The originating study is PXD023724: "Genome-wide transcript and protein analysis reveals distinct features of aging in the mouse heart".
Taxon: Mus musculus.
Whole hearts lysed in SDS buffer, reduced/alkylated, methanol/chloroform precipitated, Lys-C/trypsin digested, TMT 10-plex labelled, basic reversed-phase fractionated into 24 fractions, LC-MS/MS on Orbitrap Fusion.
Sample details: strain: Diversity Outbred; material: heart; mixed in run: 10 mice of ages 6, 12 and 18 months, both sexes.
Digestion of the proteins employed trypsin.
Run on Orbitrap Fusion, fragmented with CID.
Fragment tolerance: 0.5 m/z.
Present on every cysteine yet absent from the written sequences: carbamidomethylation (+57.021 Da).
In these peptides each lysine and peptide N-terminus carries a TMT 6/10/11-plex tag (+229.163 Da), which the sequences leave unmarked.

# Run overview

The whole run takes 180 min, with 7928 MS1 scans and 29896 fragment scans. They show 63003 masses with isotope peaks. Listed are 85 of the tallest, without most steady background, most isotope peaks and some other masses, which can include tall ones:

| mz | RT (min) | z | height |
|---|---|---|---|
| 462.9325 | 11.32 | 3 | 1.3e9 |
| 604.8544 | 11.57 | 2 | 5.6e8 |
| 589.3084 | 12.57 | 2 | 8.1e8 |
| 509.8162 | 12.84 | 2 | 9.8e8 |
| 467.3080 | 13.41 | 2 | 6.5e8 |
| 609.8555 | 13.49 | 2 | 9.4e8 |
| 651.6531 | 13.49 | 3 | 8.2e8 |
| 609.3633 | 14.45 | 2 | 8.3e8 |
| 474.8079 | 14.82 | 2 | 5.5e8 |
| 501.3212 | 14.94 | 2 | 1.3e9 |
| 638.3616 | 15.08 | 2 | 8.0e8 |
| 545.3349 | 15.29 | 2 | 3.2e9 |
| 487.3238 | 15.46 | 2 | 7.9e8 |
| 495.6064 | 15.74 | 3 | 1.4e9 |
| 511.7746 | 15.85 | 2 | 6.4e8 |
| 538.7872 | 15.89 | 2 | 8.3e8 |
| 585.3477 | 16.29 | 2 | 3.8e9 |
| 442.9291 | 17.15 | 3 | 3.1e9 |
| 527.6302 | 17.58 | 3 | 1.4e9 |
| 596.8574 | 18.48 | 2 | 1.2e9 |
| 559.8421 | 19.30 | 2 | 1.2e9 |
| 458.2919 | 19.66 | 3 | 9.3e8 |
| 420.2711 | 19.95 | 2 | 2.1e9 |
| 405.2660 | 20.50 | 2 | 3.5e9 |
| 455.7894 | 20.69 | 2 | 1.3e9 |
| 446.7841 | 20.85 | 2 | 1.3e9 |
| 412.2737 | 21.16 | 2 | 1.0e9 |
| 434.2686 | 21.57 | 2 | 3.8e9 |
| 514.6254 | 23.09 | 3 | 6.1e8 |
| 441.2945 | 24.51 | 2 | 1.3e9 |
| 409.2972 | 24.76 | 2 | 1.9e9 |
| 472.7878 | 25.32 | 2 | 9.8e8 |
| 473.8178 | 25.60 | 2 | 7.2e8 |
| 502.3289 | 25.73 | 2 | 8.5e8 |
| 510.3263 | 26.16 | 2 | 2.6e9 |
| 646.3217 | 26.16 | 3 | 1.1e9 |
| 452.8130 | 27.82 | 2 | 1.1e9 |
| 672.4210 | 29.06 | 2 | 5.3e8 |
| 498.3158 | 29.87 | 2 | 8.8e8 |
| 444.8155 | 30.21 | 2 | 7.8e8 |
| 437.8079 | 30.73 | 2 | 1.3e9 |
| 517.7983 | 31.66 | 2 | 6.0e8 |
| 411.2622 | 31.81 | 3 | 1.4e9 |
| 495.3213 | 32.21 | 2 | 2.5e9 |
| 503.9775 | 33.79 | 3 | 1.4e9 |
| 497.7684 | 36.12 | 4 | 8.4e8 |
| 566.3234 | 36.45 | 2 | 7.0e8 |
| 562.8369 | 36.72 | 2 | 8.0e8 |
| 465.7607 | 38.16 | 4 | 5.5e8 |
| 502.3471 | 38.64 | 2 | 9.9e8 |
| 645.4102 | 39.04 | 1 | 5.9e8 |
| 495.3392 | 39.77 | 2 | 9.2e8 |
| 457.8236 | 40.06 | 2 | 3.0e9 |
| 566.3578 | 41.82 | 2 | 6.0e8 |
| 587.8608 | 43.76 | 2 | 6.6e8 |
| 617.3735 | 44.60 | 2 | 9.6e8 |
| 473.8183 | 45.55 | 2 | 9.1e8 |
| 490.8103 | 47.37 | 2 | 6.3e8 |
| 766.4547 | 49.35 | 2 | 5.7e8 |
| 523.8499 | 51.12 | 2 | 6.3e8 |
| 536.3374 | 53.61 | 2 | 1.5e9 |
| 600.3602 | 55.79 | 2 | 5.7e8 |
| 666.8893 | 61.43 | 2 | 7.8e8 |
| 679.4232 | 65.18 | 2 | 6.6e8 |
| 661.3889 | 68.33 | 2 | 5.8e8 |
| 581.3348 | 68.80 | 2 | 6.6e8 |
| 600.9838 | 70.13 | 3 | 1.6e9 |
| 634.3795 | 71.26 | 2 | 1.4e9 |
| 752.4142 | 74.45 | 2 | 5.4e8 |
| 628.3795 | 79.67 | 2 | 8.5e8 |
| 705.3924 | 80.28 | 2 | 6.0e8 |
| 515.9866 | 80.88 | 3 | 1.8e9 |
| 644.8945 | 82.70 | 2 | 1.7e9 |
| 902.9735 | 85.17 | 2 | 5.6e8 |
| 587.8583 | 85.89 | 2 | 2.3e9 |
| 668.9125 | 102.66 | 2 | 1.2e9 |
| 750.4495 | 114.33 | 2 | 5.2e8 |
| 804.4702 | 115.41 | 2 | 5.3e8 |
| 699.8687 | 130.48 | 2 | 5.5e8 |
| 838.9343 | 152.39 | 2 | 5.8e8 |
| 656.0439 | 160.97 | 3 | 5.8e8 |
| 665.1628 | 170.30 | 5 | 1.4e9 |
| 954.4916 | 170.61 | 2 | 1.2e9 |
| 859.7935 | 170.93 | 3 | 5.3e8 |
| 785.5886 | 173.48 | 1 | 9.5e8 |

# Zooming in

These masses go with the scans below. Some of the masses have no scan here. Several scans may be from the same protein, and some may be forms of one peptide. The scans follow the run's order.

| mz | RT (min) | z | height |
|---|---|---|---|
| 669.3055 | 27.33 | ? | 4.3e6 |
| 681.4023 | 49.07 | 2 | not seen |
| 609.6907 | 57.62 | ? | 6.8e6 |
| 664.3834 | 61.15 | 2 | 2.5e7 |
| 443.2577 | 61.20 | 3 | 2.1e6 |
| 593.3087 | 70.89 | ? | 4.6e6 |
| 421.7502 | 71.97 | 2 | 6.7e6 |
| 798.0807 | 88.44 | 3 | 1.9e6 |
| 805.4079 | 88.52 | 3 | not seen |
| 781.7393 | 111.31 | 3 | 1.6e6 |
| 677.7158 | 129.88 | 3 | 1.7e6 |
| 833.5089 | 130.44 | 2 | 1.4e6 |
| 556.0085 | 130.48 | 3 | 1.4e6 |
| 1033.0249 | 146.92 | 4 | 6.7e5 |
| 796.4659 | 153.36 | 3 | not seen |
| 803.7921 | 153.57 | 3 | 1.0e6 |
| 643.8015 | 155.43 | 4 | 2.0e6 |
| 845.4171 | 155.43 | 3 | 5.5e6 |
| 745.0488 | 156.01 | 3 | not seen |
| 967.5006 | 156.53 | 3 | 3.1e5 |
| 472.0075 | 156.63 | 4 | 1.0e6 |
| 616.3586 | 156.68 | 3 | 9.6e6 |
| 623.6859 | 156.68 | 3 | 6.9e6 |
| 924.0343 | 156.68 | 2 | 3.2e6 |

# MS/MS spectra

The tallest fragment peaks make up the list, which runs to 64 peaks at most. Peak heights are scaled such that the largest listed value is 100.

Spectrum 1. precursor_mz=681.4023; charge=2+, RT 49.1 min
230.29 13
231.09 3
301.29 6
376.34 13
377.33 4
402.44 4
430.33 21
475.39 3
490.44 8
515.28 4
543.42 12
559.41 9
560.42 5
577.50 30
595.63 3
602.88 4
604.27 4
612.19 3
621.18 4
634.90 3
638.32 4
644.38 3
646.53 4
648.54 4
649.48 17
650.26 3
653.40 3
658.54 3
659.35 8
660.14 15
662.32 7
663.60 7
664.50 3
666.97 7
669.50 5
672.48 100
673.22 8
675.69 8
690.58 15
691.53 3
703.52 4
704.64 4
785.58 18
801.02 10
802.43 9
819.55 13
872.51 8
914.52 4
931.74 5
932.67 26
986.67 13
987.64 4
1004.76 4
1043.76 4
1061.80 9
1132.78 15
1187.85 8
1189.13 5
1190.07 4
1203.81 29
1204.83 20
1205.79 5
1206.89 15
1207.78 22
Peaks accounted for:
* 577.50 = y3
* 932.67 = y6
* 430.33 = b2
* 785.58 = b5
* 690.58 = y4
* 376.34 = y1
* 986.67 = b7
* 819.55 = y5
* 543.42 = b3
* 559.41 = y3-H2O
* 1061.80 = y7
* 490.44 = y2
* 872.51 = b6
* 301.29 = b1
* 987.64 = b7 13C
* 377.33 = y1 13C
* 402.44 = a2
* 1043.76 = y7-H2O
* 691.53 = y4 13C
Rank 1: AELEISNK
Probability: 99%
Also possible: nothing close

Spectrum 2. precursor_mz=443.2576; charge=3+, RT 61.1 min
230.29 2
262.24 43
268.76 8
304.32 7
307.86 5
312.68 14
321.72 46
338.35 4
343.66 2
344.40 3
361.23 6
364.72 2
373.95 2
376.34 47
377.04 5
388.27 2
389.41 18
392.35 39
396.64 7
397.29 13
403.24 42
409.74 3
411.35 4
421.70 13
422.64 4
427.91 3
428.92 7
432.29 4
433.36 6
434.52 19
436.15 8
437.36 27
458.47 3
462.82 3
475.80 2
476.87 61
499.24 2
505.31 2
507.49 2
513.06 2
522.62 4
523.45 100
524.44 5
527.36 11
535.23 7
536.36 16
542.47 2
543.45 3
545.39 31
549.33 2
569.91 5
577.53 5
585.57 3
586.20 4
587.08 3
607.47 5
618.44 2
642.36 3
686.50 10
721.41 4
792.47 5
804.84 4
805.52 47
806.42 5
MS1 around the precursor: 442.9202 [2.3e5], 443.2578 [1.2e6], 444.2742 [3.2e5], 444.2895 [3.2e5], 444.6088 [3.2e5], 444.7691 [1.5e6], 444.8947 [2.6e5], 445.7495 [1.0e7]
Peaks accounted for:
* 523.45 = y2
* 476.87 = b6(2+)
* 376.34 = y1
* 805.52 = b5
* 321.72 = b4(2+)
* 262.24 = y2(2+)
* 403.24 = b5(2+)
* 392.35 = y4(2+)
* 545.39 = b3
* 437.36 = precursor-H2O(3+)
* 312.68 = b4-H2O(2+)
* 527.36 = b3-H2O
* 686.50 = y3
* 806.42 = b5 13C
* 524.44 = y2 13C
* 642.36 = b4
* 458.47 = b2
Rank 1: EVSPYFK
Probability: 95%
Also possible: nothing close

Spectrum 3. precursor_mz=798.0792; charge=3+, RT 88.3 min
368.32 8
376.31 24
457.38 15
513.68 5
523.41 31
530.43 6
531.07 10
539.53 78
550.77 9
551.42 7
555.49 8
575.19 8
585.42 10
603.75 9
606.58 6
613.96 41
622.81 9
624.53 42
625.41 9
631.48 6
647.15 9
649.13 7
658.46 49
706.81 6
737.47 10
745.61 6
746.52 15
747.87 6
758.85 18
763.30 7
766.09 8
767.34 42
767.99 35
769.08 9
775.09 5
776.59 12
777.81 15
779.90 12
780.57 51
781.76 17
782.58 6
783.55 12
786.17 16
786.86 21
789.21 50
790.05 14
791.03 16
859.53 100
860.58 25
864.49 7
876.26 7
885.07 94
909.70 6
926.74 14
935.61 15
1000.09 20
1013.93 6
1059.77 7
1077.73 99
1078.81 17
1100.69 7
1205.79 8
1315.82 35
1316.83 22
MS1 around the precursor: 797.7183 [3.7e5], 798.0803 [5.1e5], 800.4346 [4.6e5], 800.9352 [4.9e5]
Peaks accounted for:
* 859.53 = b6
* 1077.73 = y7
* 885.07 = b16(2+)
* 539.53 = y7(2+)
* 658.46 = b12(2+)
* 767.34 = y13(2+)
* 624.53 = y3
* 613.96 = b11-H2O(2+)
* 1315.82 = b12
* 523.41 = y2
* 860.58 = b6 13C
* 376.31 = y1
* 1316.83 = b12 13C
* 1000.09 = b18-H2O(2+)
* 1078.81 = y7 13C
* 935.61 = b17(2+)
* 746.52 = b5
* 926.74 = b17-H2O(2+)
* 737.47 = y4
* 585.42 = b10-H2O(2+)
* 603.75 = y9(2+)
* 550.77 = b9(2+)
* 625.41 = y3 13C
* 647.15 = y10(2+)
* 622.81 = b11(2+)
* 1205.79 = y9
* 1100.69 = b9
* 876.26 = b16-H2O(2+)
* 1059.77 = y7-H2O
* 631.48 = b4
* 606.58 = y3-H2O
Rank 1: SQDADLPGSSGAPENLTFK
Probability: 99%
Also possible: nothing close

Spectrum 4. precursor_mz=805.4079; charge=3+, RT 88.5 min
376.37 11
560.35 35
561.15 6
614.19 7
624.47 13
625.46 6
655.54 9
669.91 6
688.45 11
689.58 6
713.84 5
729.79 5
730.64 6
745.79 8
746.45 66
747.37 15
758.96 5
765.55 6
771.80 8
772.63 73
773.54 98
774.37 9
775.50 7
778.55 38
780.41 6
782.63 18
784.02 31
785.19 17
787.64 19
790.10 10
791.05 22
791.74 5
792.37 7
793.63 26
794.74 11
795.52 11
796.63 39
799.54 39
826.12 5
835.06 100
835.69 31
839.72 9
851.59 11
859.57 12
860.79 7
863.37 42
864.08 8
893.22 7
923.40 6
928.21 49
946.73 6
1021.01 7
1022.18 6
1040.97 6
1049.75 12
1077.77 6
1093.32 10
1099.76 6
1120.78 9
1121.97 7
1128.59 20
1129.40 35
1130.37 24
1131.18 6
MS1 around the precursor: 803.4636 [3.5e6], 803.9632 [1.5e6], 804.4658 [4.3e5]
Against scan 3, this peptide measures about 21.99 Da heavier. Recurring here: scan 3's b5, b6, y1 and y3. Shifted by that mass, divided by the ion's charge: that scan's b17(2+) to 946.73, y7 to 1099.76, y13(2+) to 778.55.
Peaks accounted for:
* 835.06 = y14(2+)
* 773.54 = b14-H2O(2+)
* 746.45 = b5
* 928.21 = y16(2+)
* 799.54 = precursor-H2O(3+)
* 778.55 = y13(2+)
* 560.35 = b3
* 782.63 = b14(2+)
* 747.37 = b5 13C
* 624.47 = y3
* 1049.75 = y18(2+)
* 859.57 = b6
* 851.59 = y5
* 376.37 = y1
* 839.72 = b15(2+)
* 625.46 = y3 13C
* 1099.76 = y7
* 561.15 = b3 13C
* 946.73 = b17(2+)
Rank 1: SQDADLPGSSGAPENLTFK, carrying a sodium ion in place of a proton (+21.982 Da) at an undetermined site
Probability: 90%
Also possible: nothing close

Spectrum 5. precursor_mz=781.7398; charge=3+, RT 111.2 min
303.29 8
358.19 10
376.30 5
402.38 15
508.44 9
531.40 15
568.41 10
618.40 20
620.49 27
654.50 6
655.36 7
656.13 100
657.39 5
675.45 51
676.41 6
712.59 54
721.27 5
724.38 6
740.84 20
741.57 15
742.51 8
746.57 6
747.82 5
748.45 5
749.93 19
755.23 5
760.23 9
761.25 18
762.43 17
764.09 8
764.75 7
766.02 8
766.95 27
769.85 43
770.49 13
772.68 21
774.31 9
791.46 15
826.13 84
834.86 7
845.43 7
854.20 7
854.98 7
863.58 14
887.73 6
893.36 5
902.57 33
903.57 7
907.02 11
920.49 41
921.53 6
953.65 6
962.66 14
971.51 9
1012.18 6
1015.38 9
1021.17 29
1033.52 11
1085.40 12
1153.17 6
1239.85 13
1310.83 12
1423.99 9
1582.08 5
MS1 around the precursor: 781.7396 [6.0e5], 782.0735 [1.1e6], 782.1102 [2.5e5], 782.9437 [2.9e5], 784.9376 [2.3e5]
Peaks accounted for:
* 656.13 = b10(2+)
* 826.13 = b14-H2O(2+)
* 712.59 = b11(2+)
* 675.45 = y6
* 920.49 = y9
* 902.57 = y9-H2O
* 1021.17 = b18(2+)
* 620.49 = b9(2+)
* 618.40 = y5
* 740.84 = b12(2+)
* 762.43 = y7
* 791.46 = b13(2+)
* 402.38 = y3
* 531.40 = y4
* 863.58 = y8 or b15(2+)
* 962.66 = b17-H2O(2+)
* 1239.85 = b9
* 1085.40 = b19(2+)
* 1310.83 = b10
* 907.02 = b16(2+)
* 1033.52 = y10
* 568.41 = b3
* 358.19 = b1
* 508.44 = y10-H2O(2+)
* 971.51 = b17(2+)
* 1423.99 = b11
* 303.29 = y2
* 655.36 = b4
* 676.41 = y6 13C
* 921.53 = y9 13C
* 1012.18 = b18-H2O(2+)
* 657.39 = y6-H2O
* 1582.08 = b13
Rank 1: QPISSPWDVALGTSGSEVQR
Probability: 99%
Also possible: nothing close

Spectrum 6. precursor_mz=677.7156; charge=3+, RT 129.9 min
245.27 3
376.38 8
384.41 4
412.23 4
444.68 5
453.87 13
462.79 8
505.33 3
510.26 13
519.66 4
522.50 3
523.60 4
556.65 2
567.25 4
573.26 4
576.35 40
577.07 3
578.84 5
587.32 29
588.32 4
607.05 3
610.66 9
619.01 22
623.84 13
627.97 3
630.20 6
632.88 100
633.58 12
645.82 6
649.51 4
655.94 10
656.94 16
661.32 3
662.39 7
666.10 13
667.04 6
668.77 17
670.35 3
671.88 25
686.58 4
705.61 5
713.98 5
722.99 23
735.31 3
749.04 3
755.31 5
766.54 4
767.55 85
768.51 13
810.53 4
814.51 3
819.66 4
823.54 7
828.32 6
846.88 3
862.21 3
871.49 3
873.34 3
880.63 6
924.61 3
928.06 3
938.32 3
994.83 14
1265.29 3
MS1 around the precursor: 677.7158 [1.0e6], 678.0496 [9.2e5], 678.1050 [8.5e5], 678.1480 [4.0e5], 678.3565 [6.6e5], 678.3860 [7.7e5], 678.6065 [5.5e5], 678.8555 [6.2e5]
Peaks accounted for:
* 632.88 = b9(2+)
* 767.55 = y4
* 576.35 = b8(2+)
* 587.32 = b3
* 671.88 = precursor-H2O(3+)
* 722.99 = y10(2+)
* 994.83 = y6
* 453.87 = b6-H2O(2+)
* 768.51 = y4 13C
* 510.26 = b7-H2O(2+)
* 623.84 = b9-H2O(2+)
* 376.38 = y1
* 462.79 = b6(2+)
* 823.54 = b5
* 880.63 = y5
* 384.41 = y4(2+)
* 588.32 = b3 13C
* 686.58 = b4
* 924.61 = b6
Rank 1: NQDVHTINLPFFK
Probability: 99%
Also possible: nothing close

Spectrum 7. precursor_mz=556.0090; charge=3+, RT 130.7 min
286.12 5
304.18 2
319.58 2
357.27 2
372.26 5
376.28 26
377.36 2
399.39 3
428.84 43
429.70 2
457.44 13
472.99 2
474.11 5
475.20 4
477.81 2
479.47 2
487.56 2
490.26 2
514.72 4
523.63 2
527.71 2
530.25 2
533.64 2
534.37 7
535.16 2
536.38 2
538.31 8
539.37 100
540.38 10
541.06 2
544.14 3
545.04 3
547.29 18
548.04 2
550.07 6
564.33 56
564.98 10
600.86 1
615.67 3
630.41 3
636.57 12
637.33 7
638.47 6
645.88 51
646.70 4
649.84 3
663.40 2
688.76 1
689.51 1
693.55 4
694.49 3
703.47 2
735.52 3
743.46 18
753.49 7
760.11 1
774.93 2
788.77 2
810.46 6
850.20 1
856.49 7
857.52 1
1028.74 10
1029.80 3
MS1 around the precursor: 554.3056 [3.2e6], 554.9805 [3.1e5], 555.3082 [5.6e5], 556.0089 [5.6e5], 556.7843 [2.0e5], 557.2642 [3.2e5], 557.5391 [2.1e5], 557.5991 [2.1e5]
Peaks accounted for:
* 539.37 = y2
* 564.33 = b9(2+)
* 645.88 = b10(2+)
* 428.84 = b6(2+)
* 376.28 = y1
* 743.46 = b5
* 457.44 = b7(2+)
* 540.38 = y2 13C
* 1028.74 = b8
* 753.49 = y4
* 856.49 = b6
* 810.46 = y5
* 372.26 = b5(2+)
* 630.41 = b4
* 1029.80 = b8 13C
* 735.52 = y4-H2O
* 377.36 = y1 13C
* 857.52 = b6 13C
Rank 1: STLVLIGDVYK
Probability: 99%
Also possible: nothing close

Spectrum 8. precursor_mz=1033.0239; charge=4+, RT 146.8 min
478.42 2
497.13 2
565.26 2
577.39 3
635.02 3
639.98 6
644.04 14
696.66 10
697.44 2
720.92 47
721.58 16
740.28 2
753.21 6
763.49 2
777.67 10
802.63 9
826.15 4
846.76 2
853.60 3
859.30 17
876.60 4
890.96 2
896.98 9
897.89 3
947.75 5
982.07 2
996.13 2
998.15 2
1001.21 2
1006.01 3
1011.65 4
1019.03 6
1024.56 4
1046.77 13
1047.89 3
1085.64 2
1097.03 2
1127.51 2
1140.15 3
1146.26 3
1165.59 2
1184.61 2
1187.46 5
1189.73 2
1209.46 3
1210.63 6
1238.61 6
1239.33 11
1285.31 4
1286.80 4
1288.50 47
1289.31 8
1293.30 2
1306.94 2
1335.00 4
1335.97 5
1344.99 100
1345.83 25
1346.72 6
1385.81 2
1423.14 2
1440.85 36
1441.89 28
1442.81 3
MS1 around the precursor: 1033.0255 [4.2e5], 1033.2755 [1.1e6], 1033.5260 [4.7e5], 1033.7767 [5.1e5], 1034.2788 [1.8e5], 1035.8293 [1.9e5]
Peaks accounted for:
* 1344.99 = b23(2+)
* 720.92 = y14(2+)
* 1288.50 = b22(2+)
* 1440.85 = y14
* 1441.89 = y14 13C
* 859.30 = y8-NH3
* 644.04 = y12(2+)
* 1046.77 = b17(2+)
* 696.66 = b11(2+)
* 777.67 = y15(2+)
* 802.63 = b13(2+)
* 639.98 = b10(2+)
* 1019.03 = y20(2+)
* 1238.61 = b21(2+)
* 876.60 = y8
* 1286.80 = y12
* 577.39 = y5
* 1189.73 = y11
* 763.49 = y7
Rank 1: SHPSAPWTGQIIVTEEEPTEGVIPGPPTDLSVTEATR via the M+1 peak
Probability: 85%
Also possible: nothing close

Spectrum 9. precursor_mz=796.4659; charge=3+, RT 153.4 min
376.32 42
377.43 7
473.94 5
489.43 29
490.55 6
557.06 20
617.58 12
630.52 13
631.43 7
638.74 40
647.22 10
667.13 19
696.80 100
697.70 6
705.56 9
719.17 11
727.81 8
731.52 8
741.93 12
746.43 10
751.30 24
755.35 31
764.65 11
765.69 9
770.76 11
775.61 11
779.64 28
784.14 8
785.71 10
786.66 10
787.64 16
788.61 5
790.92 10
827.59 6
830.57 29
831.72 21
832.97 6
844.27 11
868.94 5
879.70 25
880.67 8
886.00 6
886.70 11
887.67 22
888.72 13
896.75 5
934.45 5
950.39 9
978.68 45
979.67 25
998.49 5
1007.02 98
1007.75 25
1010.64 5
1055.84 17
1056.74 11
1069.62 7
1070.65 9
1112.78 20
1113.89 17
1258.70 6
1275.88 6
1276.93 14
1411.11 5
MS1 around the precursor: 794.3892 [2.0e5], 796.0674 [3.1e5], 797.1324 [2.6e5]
Peaks accounted for:
* 696.80 = b13-H2O(2+)
* 1007.02 = b18(2+)
* 978.68 = y6
* 376.32 = y1
* 638.74 = y9(2+)
* 755.35 = b14(2+)
* 830.57 = b6
* 489.43 = y2
* 779.64 = y13(2+)
* 879.70 = y5 or y15(2+)
* 751.30 = y12(2+)
* 887.67 = b7
* 1112.78 = b10
* 557.06 = b10(2+)
* 667.13 = y10(2+)
* 1055.84 = b9
* 1113.89 = b10 13C
* 630.52 = b4
* 888.72 = b7 13C
* 617.58 = y3
* 764.65 = y4
* 770.76 = y13-H2O(2+)
* 1056.74 = b9 13C
* 647.22 = b12-H2O(2+)
* 790.92 = precursor-H2O(3+)
* 705.56 = b13(2+)
* 950.39 = b17(2+)
* 731.52 = b5
* 377.43 = y1 13C
* 490.55 = y2 13C
* 1275.88 = y9
* 886.00 = b16(2+)
Rank 1: TVTVTVGPAGPTVVDFQLK
Probability: 99%
Also possible: nothing close

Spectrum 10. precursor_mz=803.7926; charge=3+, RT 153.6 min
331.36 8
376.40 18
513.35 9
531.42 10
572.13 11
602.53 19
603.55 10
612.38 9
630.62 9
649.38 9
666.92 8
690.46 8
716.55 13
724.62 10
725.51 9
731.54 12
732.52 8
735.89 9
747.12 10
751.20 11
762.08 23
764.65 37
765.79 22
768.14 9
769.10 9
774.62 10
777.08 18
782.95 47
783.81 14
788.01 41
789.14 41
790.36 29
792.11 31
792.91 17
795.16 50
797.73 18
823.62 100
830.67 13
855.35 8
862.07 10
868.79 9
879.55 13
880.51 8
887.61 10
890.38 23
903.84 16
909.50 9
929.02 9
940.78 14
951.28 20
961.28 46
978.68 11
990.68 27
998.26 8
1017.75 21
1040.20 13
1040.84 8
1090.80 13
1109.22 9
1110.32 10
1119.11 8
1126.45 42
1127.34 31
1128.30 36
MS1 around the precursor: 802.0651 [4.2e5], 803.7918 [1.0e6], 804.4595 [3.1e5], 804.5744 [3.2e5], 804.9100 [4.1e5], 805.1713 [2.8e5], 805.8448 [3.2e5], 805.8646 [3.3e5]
Peaks accounted for: -
Rank 1: no peptide assigned

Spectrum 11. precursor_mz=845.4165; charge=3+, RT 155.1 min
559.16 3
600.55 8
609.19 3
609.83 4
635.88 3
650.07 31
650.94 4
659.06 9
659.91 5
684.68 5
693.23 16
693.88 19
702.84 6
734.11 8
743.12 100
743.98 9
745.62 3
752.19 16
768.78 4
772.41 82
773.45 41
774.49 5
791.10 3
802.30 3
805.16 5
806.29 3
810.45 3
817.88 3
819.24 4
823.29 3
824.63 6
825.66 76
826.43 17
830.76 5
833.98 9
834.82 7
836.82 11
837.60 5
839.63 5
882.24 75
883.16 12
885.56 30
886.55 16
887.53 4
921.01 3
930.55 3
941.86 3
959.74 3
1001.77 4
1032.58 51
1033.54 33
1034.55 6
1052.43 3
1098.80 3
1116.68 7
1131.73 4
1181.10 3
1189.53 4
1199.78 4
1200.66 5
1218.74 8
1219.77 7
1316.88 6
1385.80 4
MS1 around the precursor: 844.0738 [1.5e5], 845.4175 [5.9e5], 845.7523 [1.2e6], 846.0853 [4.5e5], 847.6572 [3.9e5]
Peaks accounted for:
* 743.12 = b12-H2O(2+)
* 772.41 = y6
* 825.66 = b13(2+)
* 882.24 = b14(2+)
* 1032.58 = y8
* 773.45 = y6 13C
* 1033.54 = y8 13C
* 650.07 = b10-H2O(2+)
* 885.56 = y7
* 886.55 = y7 13C
* 752.19 = b12(2+)
* 659.06 = b10(2+)
* 1218.74 = y10
* 1116.68 = b8
* 1219.77 = y10 13C
* 1131.73 = y9
* 930.55 = b15(2+)
Rank 1: YGSETSDFTVSVFIPEEELR
Probability: 90%
Also possible: nothing close

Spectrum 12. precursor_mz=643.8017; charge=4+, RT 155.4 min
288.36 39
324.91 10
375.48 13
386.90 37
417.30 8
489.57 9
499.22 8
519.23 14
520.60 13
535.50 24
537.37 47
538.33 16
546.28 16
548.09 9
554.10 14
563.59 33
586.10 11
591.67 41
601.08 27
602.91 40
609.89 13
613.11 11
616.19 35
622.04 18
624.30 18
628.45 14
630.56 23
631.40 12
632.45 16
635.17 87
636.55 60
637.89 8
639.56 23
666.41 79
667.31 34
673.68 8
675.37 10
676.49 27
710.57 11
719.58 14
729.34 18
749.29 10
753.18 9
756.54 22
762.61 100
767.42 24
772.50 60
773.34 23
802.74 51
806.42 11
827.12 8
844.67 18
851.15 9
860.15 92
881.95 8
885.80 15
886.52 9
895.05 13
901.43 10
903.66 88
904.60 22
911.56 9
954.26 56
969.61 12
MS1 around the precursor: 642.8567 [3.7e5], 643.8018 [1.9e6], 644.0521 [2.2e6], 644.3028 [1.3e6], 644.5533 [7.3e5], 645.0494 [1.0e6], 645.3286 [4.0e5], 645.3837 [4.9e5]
Peaks accounted for: -
Rank 1: not identified

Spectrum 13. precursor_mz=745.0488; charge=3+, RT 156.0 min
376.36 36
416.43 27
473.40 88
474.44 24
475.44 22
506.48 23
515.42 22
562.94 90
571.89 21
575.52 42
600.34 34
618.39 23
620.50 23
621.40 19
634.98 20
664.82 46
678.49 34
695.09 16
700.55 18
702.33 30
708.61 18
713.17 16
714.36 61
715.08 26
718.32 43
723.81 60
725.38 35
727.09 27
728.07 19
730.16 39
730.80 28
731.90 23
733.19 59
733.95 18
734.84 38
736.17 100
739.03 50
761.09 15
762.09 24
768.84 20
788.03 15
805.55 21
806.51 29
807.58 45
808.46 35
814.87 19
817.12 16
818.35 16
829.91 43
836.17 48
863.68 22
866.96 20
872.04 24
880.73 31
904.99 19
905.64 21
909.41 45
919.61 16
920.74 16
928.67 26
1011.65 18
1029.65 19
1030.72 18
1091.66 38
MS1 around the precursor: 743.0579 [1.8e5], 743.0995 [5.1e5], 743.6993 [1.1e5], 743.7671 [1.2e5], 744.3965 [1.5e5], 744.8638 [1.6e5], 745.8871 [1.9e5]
Peaks accounted for:
* 562.94 = b9-H2O(2+)
* 714.36 = b12(2+)
* 836.17 = b14(2+)
* 664.82 = b11(2+)
* 909.41 = b15(2+)
* 718.32 = y12(2+)
* 1091.66 = y9
* 678.49 = y5
* 600.34 = b10(2+)
* 702.33 = b5
* 806.51 = y6
* 416.43 = y3
* 928.67 = b7
* 571.89 = b9(2+)
* 905.64 = y7
* 1029.65 = b8
* 1011.65 = b8-H2O
Rank 1: LNMGGPETLGEVQDFLQR
Probability: 99%
Also possible: nothing close

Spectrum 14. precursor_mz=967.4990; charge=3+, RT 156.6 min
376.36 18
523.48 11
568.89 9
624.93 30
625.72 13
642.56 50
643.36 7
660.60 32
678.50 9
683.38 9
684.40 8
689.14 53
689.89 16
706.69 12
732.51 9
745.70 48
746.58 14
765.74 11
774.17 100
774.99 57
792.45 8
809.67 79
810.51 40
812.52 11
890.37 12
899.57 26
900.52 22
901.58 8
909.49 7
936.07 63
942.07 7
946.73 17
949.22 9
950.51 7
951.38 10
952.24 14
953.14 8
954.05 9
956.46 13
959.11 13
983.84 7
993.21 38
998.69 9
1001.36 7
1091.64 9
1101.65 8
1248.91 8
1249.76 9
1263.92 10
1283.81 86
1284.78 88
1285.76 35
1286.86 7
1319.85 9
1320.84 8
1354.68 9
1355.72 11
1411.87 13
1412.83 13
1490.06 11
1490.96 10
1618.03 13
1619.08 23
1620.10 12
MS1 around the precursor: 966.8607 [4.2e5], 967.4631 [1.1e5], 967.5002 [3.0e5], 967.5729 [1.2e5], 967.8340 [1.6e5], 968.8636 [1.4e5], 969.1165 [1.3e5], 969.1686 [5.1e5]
Peaks accounted for:
* 774.17 = b13(2+)
* 1283.81 = y9
* 809.67 = b14(2+)
* 689.14 = b11(2+)
* 642.56 = y9(2+)
* 745.70 = b12(2+)
* 660.60 = b10(2+)
* 624.93 = b9(2+)
* 899.57 = y5
* 376.36 = y1
* 952.24 = b17(2+)
* 1618.03 = b14
* 1411.87 = y11
* 1412.83 = y11 13C
* 706.69 = y11(2+)
* 1490.06 = b12
* 523.48 = y2
* 812.52 = y4
* 1490.96 = b12 13C
* 998.69 = y6
* 1354.68 = y10
* 732.51 = b4
* 1319.85 = b10
* 683.38 = y3
* 1248.91 = b9
* 1320.84 = b10 13C
Rank 1: QFQVSAMNIAGLGAPSTVSECFK
Probability: 99%
Also possible: nothing close

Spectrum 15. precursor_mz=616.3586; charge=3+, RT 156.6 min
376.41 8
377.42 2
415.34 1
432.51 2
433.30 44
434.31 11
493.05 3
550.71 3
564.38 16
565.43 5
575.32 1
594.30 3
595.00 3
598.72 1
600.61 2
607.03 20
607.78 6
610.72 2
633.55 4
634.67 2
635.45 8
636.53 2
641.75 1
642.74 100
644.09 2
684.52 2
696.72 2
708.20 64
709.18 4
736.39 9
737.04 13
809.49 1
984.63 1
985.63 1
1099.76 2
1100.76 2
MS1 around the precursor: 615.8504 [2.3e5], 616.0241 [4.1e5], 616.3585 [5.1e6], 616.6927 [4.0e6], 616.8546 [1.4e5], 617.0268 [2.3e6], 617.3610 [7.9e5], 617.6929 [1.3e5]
Peaks accounted for:
* 642.74 = b10(2+)
* 708.20 = b11(2+)
* 433.30 = y2
* 607.03 = b9(2+)
* 564.38 = y3
* 434.31 = y2 13C
* 736.39 = b12(2+)
* 635.45 = y4
* 376.41 = y1
* 565.43 = y3 13C
* 633.55 = b10-H2O(2+)
* 493.05 = b7(2+)
* 684.52 = b4
* 377.42 = y1 13C
* 636.53 = y4 13C
* 984.63 = b7
Rank 1: ILDISNVDLAMGK
Probability: 99%
Also possible: nothing close

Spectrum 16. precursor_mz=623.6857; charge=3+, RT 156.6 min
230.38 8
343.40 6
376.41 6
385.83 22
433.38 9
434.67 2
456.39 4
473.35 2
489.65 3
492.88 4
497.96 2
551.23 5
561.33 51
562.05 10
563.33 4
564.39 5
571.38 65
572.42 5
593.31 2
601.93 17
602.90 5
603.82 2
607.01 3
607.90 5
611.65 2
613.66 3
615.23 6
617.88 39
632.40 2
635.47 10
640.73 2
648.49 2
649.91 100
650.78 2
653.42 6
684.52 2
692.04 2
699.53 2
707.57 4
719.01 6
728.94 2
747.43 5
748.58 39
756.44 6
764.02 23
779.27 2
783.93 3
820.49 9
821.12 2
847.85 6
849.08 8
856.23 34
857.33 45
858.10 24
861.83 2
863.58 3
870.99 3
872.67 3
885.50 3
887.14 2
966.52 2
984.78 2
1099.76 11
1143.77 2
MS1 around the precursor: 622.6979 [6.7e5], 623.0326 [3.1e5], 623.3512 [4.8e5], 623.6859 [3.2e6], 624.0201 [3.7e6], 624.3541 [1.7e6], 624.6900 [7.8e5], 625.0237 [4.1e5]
Compared with scan 15, the neutral mass is about 21.98 Da heavier. Shared peaks include that scan's b4, y1, y2, y3 and y4. Shifted by that mass, divided by the ion's charge: that scan's b10(2+) to 653.42, b11(2+) to 719.01.
Peaks accounted for:
* 649.91 = y10(2+)
* 571.38 = b3
* 561.33 = b8(2+)
* 748.58 = y5
* 764.02 = y12(2+)
* 635.47 = y4
* 433.38 = y2
* 343.40 = b1
* 376.41 = y1
* 653.42 = b10(2+)
* 719.01 = b11(2+)
* 564.39 = y3
* 572.42 = b3 13C
* 707.57 = y11(2+)
* 456.39 = b2
* 593.31 = y9(2+)
* 684.52 = b4
Rank 1: ILDISNVDLAMGK plus a sodium ion in place of a proton (+21.982 Da), site not determined
Probability: 90%
Also possible: nothing close

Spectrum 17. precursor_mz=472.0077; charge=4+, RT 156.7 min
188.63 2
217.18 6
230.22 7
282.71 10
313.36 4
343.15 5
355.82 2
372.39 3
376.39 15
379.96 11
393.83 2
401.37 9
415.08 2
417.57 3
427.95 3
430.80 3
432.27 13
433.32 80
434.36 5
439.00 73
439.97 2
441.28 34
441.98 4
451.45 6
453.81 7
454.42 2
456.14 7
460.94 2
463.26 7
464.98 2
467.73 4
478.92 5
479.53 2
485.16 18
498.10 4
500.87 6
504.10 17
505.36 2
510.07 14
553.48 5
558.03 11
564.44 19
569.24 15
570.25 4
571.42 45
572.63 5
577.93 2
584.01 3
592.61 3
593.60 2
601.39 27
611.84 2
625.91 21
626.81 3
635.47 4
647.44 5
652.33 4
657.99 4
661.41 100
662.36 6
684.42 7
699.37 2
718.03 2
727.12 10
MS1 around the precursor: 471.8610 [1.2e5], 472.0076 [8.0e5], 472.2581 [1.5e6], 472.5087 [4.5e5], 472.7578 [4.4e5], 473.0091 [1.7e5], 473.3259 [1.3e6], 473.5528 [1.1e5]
Against scan 15, this peptide measures about 37.95 Da heavier. Recurring here: scan 15's b4, y1, y2, y3 and y4. Shifted by that mass, divided by the ion's charge: scan 15's b9(2+) to 625.91, b10(2+) to 661.41, b11(2+) to 727.12.
Peaks accounted for:
* 661.41 = b10(2+)
* 433.32 = y2
* 571.42 = b3
* 601.39 = y9(2+)
* 625.91 = b9(2+)
* 564.44 = y3
* 569.24 = b8(2+)
* 376.39 = y1
* 558.03 = y8(2+)
* 282.71 = y3(2+)
* 727.12 = b11(2+)
* 684.42 = b4
* 434.36 = y2 13C
* 635.47 = y4
Rank 1: ILDISNVDLAMGK with a calcium ion in place of two protons (+37.947 Da) (unlocalised)
Probability: 90%
Also possible: nothing close

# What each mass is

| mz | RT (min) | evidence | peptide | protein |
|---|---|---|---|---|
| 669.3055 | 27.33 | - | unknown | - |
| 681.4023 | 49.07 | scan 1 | AELEISNK | Skt |
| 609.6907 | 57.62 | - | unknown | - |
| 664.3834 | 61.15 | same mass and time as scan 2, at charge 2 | EVSPYFK | Snta1 |
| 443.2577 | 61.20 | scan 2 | EVSPYFK | Snta1 |
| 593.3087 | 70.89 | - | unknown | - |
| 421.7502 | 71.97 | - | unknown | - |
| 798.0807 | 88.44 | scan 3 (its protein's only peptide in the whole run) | SQDADLPGSSGAPENLTFK | Afdn (rests on one peptide) |
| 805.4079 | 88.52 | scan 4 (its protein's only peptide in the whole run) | SQDADLPGSSGAPENLTFK plus a sodium ion in place of a proton (+21.982 Da), site not determined | Afdn (rests on one peptide) |
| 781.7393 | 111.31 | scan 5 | QPISSPWDVALGTSGSEVQR | Nhlrc2 |
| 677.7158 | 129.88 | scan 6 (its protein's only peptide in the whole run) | NQDVHTINLPFFK | Apob (rests on one peptide) |
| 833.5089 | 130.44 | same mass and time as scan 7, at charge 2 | STLVLIGDVYK | Myom1 |
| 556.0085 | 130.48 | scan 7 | STLVLIGDVYK | Myom1 |
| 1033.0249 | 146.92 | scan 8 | SHPSAPWTGQIIVTEEEPTEGVIPGPPTDLSVTEATR via the M+1 peak | Myom1 |
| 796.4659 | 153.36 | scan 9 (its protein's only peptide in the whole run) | TVTVTVGPAGPTVVDFQLK | Cpn1 (rests on one peptide) |
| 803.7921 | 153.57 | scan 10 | unknown | - |
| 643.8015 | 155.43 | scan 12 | unknown | - |
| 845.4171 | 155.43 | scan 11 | YGSETSDFTVSVFIPEEELR | Myom1 |
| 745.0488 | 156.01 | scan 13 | LNMGGPETLGEVQDFLQR | Fech |
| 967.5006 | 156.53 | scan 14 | QFQVSAMNIAGLGAPSTVSECFK | Myom1 |
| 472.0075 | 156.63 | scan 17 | ILDISNVDLAMGK + a calcium ion in place of two protons (+37.947 Da) (site open) | Timm44 |
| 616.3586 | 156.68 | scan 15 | ILDISNVDLAMGK | Timm44 |
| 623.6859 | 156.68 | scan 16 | ILDISNVDLAMGK with a sodium ion in place of a proton (+21.982 Da); the site is not settled | Timm44 |
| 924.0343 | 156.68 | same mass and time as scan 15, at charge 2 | ILDISNVDLAMGK | Timm44 |

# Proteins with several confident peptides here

- Scans 7, 8, 11 and 14: 4 peptides of Myomesin-1 (Myom1, Q62234). These scans cover residues 595-631, 990-1012, 1311-1321 and 1634-1653 of its 1667 residues.